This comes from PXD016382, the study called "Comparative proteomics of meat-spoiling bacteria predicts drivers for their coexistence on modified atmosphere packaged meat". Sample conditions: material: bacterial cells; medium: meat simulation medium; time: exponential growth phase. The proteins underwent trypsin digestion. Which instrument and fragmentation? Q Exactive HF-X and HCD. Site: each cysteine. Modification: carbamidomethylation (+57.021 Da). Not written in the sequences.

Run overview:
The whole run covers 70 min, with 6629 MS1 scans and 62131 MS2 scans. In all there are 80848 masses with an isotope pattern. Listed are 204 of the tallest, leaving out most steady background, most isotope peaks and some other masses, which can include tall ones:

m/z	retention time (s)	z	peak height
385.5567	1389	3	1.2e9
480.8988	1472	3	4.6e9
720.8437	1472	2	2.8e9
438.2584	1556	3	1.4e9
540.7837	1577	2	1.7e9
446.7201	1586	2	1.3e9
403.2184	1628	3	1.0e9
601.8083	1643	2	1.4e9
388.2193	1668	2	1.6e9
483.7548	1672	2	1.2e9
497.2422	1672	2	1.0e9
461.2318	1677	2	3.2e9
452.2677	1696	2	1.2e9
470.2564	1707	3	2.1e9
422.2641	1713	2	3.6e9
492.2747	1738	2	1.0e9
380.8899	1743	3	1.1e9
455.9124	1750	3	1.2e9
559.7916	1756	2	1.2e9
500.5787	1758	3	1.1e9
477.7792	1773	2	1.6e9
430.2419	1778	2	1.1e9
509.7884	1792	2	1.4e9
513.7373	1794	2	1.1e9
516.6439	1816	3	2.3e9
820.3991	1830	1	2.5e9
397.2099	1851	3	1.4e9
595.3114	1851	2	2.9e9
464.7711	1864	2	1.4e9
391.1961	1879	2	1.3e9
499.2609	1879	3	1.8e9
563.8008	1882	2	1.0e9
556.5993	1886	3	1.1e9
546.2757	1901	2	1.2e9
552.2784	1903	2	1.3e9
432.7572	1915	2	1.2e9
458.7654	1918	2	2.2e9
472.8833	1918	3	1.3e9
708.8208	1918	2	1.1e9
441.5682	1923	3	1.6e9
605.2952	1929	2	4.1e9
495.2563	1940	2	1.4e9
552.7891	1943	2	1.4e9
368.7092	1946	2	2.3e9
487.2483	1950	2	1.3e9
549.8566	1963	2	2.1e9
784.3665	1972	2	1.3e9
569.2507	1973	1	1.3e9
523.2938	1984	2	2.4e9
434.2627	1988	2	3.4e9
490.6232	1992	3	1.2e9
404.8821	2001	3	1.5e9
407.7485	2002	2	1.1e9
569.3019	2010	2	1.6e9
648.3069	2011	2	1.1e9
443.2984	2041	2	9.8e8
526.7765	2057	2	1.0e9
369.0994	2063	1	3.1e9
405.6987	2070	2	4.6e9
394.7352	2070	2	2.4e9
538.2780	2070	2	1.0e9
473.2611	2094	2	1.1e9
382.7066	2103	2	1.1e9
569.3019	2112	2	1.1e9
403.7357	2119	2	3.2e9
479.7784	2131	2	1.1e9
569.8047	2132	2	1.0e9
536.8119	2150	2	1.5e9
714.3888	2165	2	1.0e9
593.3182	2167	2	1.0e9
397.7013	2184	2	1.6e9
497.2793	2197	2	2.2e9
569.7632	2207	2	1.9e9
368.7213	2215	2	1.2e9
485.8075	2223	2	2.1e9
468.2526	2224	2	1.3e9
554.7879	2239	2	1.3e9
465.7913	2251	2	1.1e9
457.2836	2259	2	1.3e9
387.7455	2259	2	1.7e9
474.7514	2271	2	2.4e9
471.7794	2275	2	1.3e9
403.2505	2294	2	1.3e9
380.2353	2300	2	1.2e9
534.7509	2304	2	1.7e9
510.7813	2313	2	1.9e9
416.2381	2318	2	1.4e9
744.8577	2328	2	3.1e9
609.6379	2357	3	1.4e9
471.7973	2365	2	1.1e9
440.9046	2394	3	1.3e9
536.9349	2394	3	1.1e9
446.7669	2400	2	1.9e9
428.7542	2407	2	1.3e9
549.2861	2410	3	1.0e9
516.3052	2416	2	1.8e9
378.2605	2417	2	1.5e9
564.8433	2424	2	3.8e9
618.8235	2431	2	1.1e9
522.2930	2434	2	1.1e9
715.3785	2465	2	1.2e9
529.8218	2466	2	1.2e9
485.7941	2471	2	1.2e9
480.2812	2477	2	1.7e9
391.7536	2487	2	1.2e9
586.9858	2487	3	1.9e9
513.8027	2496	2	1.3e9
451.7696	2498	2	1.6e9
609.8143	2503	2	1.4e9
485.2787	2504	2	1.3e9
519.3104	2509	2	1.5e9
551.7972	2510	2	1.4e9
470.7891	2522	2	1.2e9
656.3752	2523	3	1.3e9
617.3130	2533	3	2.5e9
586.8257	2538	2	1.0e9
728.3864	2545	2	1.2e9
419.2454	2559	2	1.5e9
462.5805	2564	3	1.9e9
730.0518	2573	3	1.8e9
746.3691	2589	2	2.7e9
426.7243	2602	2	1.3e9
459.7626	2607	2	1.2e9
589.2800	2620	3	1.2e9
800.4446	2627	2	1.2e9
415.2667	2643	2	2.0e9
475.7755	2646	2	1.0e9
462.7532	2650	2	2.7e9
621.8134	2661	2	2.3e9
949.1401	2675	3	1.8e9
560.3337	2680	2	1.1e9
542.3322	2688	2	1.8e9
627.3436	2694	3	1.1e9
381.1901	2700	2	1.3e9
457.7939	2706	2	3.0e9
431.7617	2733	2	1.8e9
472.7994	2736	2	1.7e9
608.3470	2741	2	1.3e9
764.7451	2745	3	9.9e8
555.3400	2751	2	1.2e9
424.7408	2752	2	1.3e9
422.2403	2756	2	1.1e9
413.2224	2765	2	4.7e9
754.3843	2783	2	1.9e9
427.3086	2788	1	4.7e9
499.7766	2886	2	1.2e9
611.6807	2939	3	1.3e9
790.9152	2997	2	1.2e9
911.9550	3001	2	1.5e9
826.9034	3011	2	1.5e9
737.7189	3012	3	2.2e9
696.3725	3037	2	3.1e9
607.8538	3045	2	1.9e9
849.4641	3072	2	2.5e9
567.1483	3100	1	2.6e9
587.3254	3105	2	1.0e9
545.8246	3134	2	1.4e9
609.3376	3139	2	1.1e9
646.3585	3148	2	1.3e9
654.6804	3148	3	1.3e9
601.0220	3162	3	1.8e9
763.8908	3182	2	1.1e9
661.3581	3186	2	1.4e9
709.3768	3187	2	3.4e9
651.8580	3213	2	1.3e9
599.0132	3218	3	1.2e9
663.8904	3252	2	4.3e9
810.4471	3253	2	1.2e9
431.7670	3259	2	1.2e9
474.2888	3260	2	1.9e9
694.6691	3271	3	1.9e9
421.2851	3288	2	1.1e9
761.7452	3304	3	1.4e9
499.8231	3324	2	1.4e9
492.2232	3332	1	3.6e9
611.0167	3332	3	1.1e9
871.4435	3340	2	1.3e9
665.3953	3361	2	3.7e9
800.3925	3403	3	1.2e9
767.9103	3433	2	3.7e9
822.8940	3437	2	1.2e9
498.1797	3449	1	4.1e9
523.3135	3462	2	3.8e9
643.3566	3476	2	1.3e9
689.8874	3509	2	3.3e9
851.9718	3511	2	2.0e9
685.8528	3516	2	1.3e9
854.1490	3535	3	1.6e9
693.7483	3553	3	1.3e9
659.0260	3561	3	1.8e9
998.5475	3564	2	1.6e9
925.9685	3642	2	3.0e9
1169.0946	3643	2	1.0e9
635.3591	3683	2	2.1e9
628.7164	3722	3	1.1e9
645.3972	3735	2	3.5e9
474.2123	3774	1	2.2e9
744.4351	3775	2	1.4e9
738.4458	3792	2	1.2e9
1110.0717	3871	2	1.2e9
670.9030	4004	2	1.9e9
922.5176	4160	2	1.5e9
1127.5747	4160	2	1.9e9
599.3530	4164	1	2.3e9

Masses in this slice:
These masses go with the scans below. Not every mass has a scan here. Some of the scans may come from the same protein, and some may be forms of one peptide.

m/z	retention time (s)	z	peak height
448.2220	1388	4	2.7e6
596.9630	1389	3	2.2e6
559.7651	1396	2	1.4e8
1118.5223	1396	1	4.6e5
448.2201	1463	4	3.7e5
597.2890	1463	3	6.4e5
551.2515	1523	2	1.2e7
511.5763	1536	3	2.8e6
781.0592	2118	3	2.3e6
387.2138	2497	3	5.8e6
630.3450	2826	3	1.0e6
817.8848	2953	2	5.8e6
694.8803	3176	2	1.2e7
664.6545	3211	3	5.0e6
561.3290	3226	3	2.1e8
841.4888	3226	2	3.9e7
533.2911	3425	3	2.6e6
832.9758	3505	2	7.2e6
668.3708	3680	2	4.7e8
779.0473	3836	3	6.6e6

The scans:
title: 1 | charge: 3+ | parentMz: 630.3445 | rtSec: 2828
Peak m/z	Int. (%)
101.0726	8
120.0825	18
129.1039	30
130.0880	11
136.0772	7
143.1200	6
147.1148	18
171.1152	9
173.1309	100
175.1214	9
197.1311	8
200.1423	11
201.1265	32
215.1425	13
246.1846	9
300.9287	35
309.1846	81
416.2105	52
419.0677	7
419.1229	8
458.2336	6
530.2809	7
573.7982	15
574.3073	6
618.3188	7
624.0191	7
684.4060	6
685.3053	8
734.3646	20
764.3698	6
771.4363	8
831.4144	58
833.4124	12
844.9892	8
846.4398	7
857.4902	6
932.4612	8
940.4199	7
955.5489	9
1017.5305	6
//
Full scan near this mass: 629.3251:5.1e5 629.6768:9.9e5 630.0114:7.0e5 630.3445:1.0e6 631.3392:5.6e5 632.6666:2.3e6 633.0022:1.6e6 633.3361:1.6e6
Best hit: unassigned

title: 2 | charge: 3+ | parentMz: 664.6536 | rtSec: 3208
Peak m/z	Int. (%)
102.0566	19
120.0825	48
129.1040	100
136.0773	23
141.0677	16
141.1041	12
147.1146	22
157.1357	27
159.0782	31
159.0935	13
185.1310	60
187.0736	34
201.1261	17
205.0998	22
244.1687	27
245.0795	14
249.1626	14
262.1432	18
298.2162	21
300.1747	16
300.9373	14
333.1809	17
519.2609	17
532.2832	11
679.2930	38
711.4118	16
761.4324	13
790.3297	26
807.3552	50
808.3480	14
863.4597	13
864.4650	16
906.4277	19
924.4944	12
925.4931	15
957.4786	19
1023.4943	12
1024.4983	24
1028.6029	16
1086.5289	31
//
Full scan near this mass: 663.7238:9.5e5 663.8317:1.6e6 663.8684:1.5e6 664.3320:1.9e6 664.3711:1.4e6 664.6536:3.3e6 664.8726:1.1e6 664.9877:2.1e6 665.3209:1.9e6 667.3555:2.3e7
Best hit: GESLKPVMDEVQCWADK (confidence 0.99)
From: Helix-turn-helix domain-containing protein (RAK27_06970, A0AAW9K4V6)
Identified fragments:
ion	m/z
y1	147.11
y2	262.14
y3	333.18
y4	519.26
y5	679.29
y6	807.36
y7	906.43
b2	187.07
b7	711.41
b9	957.48
b10	1086.53
y1-H2O	129.10
y6-NH3	790.33
a2	159.08
imm E	102.06
imm W	159.09

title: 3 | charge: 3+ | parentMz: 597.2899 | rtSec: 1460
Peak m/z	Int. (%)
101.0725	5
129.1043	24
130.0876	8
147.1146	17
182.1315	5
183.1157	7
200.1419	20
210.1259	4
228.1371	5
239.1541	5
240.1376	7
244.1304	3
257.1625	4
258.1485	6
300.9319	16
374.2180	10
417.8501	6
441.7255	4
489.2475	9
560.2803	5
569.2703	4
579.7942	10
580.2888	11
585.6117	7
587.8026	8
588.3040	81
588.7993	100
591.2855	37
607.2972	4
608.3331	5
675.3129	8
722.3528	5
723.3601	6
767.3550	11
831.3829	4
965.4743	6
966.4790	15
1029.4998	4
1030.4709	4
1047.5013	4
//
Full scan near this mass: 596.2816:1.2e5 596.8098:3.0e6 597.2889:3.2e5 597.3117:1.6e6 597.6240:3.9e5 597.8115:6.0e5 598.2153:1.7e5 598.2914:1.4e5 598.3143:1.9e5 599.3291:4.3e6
Best hit: QKEERLDSEDAN(+0.98)GAAR (confidence 0.90)
From: PepSY domain-containing protein (RAK27_13090, A0AAW9JVG5)
Identified fragments:
ion	m/z
y4	374.22
y5	489.25
y6	560.28
y7	675.31
y14(2+)	767.36
y15(2+)	831.38
b2	257.16
b2-H2O	239.15
b2-NH3	240.14
b7-NH3(2+)	441.73
a1	101.07
p-H2O(3+)	591.29

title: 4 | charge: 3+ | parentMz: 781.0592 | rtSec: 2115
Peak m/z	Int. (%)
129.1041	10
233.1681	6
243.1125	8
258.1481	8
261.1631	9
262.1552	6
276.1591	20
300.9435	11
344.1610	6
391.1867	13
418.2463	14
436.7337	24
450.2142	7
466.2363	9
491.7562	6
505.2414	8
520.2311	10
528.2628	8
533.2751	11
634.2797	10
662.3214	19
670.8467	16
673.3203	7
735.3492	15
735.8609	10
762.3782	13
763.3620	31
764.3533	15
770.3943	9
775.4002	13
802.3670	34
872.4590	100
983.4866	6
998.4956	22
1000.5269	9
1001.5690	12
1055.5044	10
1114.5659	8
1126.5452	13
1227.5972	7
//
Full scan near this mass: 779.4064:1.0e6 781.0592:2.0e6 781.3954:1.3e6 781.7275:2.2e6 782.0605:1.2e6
Best hit: KAQDTEEPVGATNQPIEDGVSR (confidence 0.99)
From: NADH:flavin oxidoreductase/NADH oxidase (RAK27_05740, A0AAW9K340)
Identified fragments:
ion	m/z
y2	262.16
y4	418.25
y5	533.28
y6	662.32
y7	775.40
y8	872.46
y8(2+)	436.73
y9	1000.53
y10	1114.57
y15(2+)	770.39
b6	673.32
b7	802.37
b8(2+)	450.21
b9	998.50
b10	1055.50
b10(2+)	528.26
b11	1126.55
b12	1227.60
b14(2+)	735.35
y9-NH3	983.49
y9-H2O(2+)	491.76
internal-NQ	243.11
internal-TNQ	344.16

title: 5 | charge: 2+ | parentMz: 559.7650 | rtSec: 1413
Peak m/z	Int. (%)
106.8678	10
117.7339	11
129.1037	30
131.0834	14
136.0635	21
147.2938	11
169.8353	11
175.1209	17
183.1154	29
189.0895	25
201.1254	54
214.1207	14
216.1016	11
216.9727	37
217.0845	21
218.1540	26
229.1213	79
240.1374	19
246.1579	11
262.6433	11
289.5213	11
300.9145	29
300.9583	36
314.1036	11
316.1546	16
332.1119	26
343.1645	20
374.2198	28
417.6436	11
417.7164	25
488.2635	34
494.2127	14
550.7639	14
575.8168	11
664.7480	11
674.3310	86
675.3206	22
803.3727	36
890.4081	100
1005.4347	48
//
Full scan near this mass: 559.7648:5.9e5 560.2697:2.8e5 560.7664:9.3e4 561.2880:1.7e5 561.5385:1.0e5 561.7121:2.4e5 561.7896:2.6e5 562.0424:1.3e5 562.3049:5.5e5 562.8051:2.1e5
Best hit: LDSEDANGAAR (confidence 0.99)
From: PepSY domain-containing protein (RAK27_13090, A0AAW9JVG5)
Identified fragments:
ion	m/z
y1	175.12
y2	246.16
y4	374.22
y5	488.26
y7	674.33
y8	803.37
y9	890.41
y10	1005.43
b2	229.12
b3	316.15
y10-H2O(2+)	494.21
a2	201.13
p-H2O(2+)	550.76
internal-SE-CO	189.09
internal-SE	217.08
internal-DSE-H2O	314.10
internal-DSE	332.11

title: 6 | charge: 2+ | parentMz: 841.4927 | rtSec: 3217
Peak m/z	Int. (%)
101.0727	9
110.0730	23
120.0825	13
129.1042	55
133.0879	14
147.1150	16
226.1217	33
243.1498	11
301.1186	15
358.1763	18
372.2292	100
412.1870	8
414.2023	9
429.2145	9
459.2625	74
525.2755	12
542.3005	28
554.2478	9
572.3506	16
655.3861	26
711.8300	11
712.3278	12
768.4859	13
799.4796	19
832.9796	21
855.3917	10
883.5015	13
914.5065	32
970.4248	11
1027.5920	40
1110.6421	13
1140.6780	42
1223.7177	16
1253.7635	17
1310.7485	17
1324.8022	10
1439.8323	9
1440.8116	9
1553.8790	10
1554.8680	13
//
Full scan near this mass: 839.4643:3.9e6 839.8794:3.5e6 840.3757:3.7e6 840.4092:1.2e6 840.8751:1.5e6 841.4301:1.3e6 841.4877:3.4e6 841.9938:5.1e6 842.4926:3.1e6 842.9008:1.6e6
Best hit: KNDALLLDNIISPQK (confidence 0.99)
From: PepSY domain-containing protein (RAK27_13090, A0AAW9JVG5)
Identified fragments:
ion	m/z
y1	147.12
y3	372.23
y4	459.26
y5	572.35
y7	799.48
y8	914.51
y9	1027.59
y10	1140.68
y11	1253.76
y12	1324.80
y13	1439.83
y14	1553.88
b2	243.15
b3	358.18
b4	429.21
b5	542.30
b6	655.39
b8	883.50
b11	1223.72
b12	1310.75
y1-H2O	129.10
b2-NH3	226.12
b4-NH3	412.19
b5-NH3	525.28
p-NH3(2+)	832.98
internal-NDA	301.12
internal-NDAL	414.20
imm Q	101.07

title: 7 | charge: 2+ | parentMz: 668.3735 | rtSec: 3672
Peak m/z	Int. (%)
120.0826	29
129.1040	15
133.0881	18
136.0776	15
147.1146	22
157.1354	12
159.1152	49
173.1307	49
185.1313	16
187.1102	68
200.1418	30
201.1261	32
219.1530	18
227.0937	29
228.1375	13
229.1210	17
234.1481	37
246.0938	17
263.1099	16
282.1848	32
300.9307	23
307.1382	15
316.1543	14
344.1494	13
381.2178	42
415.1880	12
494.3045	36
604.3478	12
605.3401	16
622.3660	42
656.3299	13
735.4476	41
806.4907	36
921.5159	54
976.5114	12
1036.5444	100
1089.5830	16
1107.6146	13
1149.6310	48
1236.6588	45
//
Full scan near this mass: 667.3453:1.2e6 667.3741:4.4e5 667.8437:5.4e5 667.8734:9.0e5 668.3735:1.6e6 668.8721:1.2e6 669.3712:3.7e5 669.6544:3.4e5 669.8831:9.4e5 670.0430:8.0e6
Best hit: VSLDDAIQLFSK (confidence 0.99)
From: PepSY domain-containing protein (RAK27_13090, A0AAW9JVG5)
Identified fragments:
ion	m/z
y1	147.11
y2	234.15
y3	381.22
y4	494.30
y5	622.37
y6	735.45
y7	806.49
y8	921.52
y9	1036.54
y10	1149.63
y11	1236.66
b2	187.11
y1-H2O	129.10
y5-H2O	604.35
y5-NH3	605.34
b3-H2O	282.18
a2	159.12
internal-AI-CO	157.14
internal-SL-CO	173.13
internal-AI	185.13
internal-SL	201.13
internal-LD	229.12
internal-SLD	316.15
internal-LDD	344.15
internal-LDDA	415.19
imm F	120.08

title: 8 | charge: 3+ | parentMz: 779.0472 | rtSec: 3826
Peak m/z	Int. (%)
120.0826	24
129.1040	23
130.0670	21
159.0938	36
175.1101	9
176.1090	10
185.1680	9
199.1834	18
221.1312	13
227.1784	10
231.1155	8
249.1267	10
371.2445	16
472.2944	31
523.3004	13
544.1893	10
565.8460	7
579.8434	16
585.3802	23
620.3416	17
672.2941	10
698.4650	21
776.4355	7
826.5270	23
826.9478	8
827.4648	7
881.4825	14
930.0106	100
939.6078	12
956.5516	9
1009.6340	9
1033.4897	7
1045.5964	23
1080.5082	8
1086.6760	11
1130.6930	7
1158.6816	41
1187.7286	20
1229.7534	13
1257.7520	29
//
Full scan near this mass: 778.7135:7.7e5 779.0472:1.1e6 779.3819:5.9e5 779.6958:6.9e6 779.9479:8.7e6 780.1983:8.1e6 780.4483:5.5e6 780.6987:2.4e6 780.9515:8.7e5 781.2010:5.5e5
Best hit: unknown

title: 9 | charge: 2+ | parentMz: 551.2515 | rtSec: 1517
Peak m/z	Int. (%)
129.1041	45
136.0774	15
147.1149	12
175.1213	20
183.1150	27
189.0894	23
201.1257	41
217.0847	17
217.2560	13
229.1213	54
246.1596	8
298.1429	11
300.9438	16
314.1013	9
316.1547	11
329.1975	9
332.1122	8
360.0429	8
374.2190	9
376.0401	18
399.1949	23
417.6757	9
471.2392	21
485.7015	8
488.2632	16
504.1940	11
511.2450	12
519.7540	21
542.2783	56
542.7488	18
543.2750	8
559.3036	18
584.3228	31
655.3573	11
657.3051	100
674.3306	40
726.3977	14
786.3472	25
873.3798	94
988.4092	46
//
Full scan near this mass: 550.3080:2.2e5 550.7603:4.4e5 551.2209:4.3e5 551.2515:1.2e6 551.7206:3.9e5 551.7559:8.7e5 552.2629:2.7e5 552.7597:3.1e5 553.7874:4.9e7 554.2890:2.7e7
Best hit: no confident match

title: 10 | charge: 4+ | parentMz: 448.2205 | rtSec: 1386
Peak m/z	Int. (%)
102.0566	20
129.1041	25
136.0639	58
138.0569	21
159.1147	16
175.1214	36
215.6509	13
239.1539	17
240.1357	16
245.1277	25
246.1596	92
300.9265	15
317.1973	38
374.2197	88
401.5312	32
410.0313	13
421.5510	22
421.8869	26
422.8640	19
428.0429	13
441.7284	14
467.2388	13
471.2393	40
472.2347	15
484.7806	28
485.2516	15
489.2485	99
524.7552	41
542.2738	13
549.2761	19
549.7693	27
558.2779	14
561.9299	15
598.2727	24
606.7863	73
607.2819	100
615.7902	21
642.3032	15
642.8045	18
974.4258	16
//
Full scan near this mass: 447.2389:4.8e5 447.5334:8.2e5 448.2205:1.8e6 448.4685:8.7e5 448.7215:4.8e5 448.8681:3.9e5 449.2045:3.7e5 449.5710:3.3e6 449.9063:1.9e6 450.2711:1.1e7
Against scan 5, this peptide measures about 671.34 Da heavier. Recurring here: that scan's y1, y2 and y4.
Best hit: QKEERLDSEDAN(+0.98)GAAR (confidence 0.90)
From: PepSY domain-containing protein (RAK27_13090, A0AAW9JVG5)
Identified fragments:
ion	m/z
y1	175.12
y2	246.16
y3	317.20
y4	374.22
y5	489.25
y5(2+)	245.13
b9(2+)	558.28
b10(2+)	615.79
b2-H2O	239.15
b2-NH3	240.14
b7-NH3(2+)	441.73
b9-H2O(2+)	549.28
b9-NH3(2+)	549.77
b10-H2O(2+)	606.79
b10-NH3(2+)	607.28
b11-H2O(2+)	642.30
imm E	102.06
b11-H2O(2+) isotope	642.80

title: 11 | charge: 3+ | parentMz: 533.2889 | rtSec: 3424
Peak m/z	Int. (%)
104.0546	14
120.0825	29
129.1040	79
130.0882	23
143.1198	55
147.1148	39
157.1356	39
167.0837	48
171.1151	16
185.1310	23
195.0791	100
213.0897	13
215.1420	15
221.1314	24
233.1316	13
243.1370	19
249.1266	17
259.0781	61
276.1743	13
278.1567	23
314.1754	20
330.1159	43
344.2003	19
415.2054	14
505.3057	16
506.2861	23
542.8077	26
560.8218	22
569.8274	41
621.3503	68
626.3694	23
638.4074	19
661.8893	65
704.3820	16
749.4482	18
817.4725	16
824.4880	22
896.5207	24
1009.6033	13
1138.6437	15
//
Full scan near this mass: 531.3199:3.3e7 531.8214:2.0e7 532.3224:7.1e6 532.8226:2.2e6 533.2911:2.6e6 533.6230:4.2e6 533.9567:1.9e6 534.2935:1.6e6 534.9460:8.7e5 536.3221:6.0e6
Best hit: GLLDDPYWGIHALK (confidence 0.90)
From: NADH:flavin oxidoreductase/NADH oxidase (RAK27_05740, A0AAW9K340)
Identified fragments:
ion	m/z
y1	147.11
y6	638.41
y7	824.49
y9(2+)	542.81
b2	171.12
y1-H2O	129.10
y1-NH3	130.09
a2	143.12

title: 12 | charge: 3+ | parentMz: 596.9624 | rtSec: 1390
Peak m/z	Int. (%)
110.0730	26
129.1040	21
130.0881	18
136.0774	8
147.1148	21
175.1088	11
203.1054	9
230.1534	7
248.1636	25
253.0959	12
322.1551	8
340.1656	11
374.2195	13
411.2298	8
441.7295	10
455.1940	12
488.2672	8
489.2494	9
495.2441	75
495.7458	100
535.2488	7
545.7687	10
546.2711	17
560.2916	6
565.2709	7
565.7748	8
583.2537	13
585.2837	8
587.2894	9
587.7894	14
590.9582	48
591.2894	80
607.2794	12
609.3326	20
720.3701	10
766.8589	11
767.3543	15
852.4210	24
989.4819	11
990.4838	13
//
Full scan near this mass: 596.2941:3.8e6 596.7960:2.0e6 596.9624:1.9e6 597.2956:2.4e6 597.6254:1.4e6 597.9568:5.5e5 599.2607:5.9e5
Relative to scan 3, the neutral mass is about 0.98 Da lighter. The peaks in common include that scan's y4. Moved by the same mass, divided by the ion's charge: scan 3's y5 to 488.27, y14(2+) to 766.86.
Best hit: QKEERLDSEDANGAAR (confidence 0.60)
From: PepSY domain-containing protein (RAK27_13090, A0AAW9JVG5), if the peptide is right
Identified fragments:
ion	m/z
y4	374.22
y5	488.27
y14(2+)	766.86
b10-NH3(2+)	607.28
p-H2O(3+)	590.96
p-NH3(3+)	591.29
y14(2+) isotope	767.35

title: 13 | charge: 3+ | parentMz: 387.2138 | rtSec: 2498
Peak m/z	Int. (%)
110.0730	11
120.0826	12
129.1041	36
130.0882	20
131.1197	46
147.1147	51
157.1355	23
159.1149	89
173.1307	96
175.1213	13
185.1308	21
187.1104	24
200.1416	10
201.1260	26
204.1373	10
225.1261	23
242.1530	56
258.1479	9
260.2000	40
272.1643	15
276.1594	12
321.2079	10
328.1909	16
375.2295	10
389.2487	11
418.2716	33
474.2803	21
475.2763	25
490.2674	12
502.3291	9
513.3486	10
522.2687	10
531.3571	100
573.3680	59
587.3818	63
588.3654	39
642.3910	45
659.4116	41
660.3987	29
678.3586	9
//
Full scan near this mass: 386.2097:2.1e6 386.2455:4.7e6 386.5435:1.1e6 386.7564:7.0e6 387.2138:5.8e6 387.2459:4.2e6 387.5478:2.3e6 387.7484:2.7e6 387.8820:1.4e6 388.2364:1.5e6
Best hit: VNLDHSFSIK (confidence 0.60)
From: NADH:flavin oxidoreductase/NADH oxidase (RAK27_05740, A0AAW9K340), if the peptide is right
Identified fragments:
ion	m/z
y1	147.11
y2	260.20
y1-NH3	130.09
y9-NH3(2+)	522.27
imm H	110.07
imm F	120.08

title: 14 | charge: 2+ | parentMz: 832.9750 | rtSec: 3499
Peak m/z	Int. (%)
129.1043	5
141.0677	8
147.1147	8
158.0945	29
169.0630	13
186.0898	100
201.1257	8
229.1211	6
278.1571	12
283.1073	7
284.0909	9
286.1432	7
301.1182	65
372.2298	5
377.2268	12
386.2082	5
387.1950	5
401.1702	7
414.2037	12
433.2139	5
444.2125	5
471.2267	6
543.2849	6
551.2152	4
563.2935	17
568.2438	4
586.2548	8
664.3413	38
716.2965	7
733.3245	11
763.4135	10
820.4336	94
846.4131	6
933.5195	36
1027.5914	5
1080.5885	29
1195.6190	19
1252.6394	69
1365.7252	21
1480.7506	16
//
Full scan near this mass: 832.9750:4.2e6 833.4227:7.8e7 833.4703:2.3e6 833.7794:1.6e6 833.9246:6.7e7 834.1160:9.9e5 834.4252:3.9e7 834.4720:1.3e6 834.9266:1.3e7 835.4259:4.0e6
Best hit: unknown

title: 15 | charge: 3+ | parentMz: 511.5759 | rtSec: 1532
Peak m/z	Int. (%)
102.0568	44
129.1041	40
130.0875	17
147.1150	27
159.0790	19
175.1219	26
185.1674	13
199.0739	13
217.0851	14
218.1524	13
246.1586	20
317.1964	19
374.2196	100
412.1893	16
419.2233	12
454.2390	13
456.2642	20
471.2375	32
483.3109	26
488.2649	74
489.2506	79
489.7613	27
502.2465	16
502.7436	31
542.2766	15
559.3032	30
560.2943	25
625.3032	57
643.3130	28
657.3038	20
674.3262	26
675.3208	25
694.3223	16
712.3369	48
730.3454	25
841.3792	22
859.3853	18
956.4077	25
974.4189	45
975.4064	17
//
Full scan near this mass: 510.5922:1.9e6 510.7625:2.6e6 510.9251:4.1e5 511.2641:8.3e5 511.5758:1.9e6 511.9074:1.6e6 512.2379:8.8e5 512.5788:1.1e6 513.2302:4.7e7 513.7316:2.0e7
Compared with scan 5, the neutral mass is about 414.19 Da heavier. The peaks in common include scan 5's y1, y2, y4, y5 and y7. Moved by the same mass: scan 5's b2 to 643.31 (b5 here), b3 to 730.35 (b6 here).
Best hit: EERLDSEDANGAAR (confidence 0.99)
From: PepSY domain-containing protein (RAK27_13090, A0AAW9JVG5)
Identified fragments:
ion	m/z
y1	175.12
y2	246.16
y3	317.20
y4	374.22
y5	488.26
y6	559.30
y7	674.33
b5	643.31
b6	730.35
b7	859.39
b8	974.42
y5-NH3	471.24
y6-NH3	542.28
y7-NH3	657.30
b5-H2O	625.30
b6-H2O	712.34
b7-H2O	841.38
b8-H2O	956.41
a1	102.06
internal-SE-H2O	199.07
internal-SE	217.09

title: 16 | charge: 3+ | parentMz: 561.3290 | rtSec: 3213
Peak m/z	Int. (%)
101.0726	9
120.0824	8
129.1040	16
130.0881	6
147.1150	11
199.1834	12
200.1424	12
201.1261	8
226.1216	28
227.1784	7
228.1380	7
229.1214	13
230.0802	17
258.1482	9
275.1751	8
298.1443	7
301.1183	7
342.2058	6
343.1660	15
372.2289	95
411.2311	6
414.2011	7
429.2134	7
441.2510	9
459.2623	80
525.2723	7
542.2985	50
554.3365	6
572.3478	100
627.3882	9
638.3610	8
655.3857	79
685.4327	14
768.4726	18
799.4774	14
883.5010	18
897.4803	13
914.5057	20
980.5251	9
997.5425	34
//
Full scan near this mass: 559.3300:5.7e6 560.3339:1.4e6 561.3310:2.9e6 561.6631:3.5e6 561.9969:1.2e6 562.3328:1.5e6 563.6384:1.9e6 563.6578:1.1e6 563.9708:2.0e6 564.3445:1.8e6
The same neutral mass as scan 6, at another charge and at about the same time. Recurring here: that scan's b6, b8, y1, y3, y4, y5, y7 and y8.
Best hit: KNDALLLDNIISPQK (confidence 0.99)
From: PepSY domain-containing protein (RAK27_13090, A0AAW9JVG5)
Identified fragments:
ion	m/z
y1	147.12
y2	275.18
y3	372.23
y4	459.26
y5	572.35
y6	685.43
y7	799.48
y8	914.51
y11(2+)	627.39
b4	429.21
b5	542.30
b6	655.39
b7	768.47
b8	883.50
b9	997.54
y1-H2O	129.10
y1-NH3	130.09
y2-NH3	258.15
y4-H2O	441.25
y5-H2O	554.34
y8-NH3	897.48
b2-NH3	226.12
b5-NH3	525.27
b6-NH3	638.36
b9-NH3	980.53
internal-LL-CO	199.18
internal-NI-CO	200.14
internal-IS	201.13
internal-LL	227.18
internal-NI	228.14
internal-LD	229.12
internal-ND	230.08
internal-NDA	301.12
internal-LLD	342.21
internal-LDN	343.17
internal-NDAL	414.20
imm Q	101.07

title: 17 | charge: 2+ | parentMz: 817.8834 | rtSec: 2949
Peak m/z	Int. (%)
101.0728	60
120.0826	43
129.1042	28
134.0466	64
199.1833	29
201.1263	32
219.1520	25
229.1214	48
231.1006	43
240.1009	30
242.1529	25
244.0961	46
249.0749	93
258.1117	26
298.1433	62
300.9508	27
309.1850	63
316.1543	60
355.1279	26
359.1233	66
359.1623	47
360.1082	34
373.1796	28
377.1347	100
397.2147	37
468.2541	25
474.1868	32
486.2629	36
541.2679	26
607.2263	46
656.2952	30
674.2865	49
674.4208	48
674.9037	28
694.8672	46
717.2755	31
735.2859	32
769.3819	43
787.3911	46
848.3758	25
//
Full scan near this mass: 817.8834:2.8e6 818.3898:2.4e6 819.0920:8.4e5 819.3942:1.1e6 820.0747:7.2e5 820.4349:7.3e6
Best hit: IDSVSGDILQTEQDD (confidence 0.99)
From: PepSY domain-containing protein (RAK27_13090, A0AAW9JVG5)
Identified fragments:
ion	m/z
y1	134.05
y2	249.07
y3	377.13
y5	607.23
y6	735.29
y7	848.38
b2	229.12
b3	316.15
b8	787.39
y3-H2O	359.12
y3-NH3	360.11
y6-H2O	717.28
b3-H2O	298.14
b4-H2O	397.21
b6-H2O	541.27
b7-H2O	656.30
b8-H2O	769.38
a2	201.13
internal-TE	231.10
internal-EQ-H2O	240.10
internal-LQ	242.15
internal-QD	244.10
internal-EQ	258.11
internal-QTE	359.16
internal-TEQD	474.19
imm Q	101.07

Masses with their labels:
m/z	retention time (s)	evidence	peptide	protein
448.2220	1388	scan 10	QKEERLDSEDAN(+0.98)GAAR	PepSY domain-containing protein (A0AAW9JVG5)
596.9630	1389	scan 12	QKEERLDSEDANGAAR (uncertain)	PepSY domain-containing protein (A0AAW9JVG5), if the peptide is right
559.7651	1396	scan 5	LDSEDANGAAR	PepSY domain-containing protein (A0AAW9JVG5)
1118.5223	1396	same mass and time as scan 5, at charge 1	LDSEDANGAAR	PepSY domain-containing protein (A0AAW9JVG5)
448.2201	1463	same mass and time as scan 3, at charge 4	QKEERLDSEDAN(+0.98)GAAR	PepSY domain-containing protein (A0AAW9JVG5)
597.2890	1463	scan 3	QKEERLDSEDAN(+0.98)GAAR	PepSY domain-containing protein (A0AAW9JVG5)
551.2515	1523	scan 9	unlabelled	-
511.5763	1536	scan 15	EERLDSEDANGAAR	PepSY domain-containing protein (A0AAW9JVG5)
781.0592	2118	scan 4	KAQDTEEPVGATNQPIEDGVSR	NADH:flavin oxidoreductase/NADH oxidase (A0AAW9K340)
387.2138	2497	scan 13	VNLDHSFSIK (uncertain)	NADH:flavin oxidoreductase/NADH oxidase (A0AAW9K340), if the peptide is right
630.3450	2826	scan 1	unlabelled	-
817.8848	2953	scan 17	IDSVSGDILQTEQDD	PepSY domain-containing protein (A0AAW9JVG5)
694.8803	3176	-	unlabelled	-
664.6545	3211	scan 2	GESLKPVMDEVQCWADK	Helix-turn-helix domain-containing protein (A0AAW9K4V6)
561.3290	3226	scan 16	KNDALLLDNIISPQK	PepSY domain-containing protein (A0AAW9JVG5)
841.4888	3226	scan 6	KNDALLLDNIISPQK	PepSY domain-containing protein (A0AAW9JVG5)
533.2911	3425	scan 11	GLLDDPYWGIHALK	NADH:flavin oxidoreductase/NADH oxidase (A0AAW9K340)
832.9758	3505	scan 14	unlabelled	-
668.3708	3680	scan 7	VSLDDAIQLFSK	PepSY domain-containing protein (A0AAW9JVG5)
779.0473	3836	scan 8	unlabelled	-

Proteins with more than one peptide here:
- Scans 3, 5, 6, 7, 10, 15, 16 and 17: 6 peptides of PepSY domain-containing protein (RAK27_13090, A0AAW9JVG5). These scans cover residues 67-78, 124-154 and 198-212 of its 212 residues. Scan 12 may belong here too.
- Scans 4 and 11: 2 peptides of NADH:flavin oxidoreductase/NADH oxidase (RAK27_05740, A0AAW9K340). These scans cover residues 108-129 and 313-326 of its 343 residues. Scan 13 may belong here too.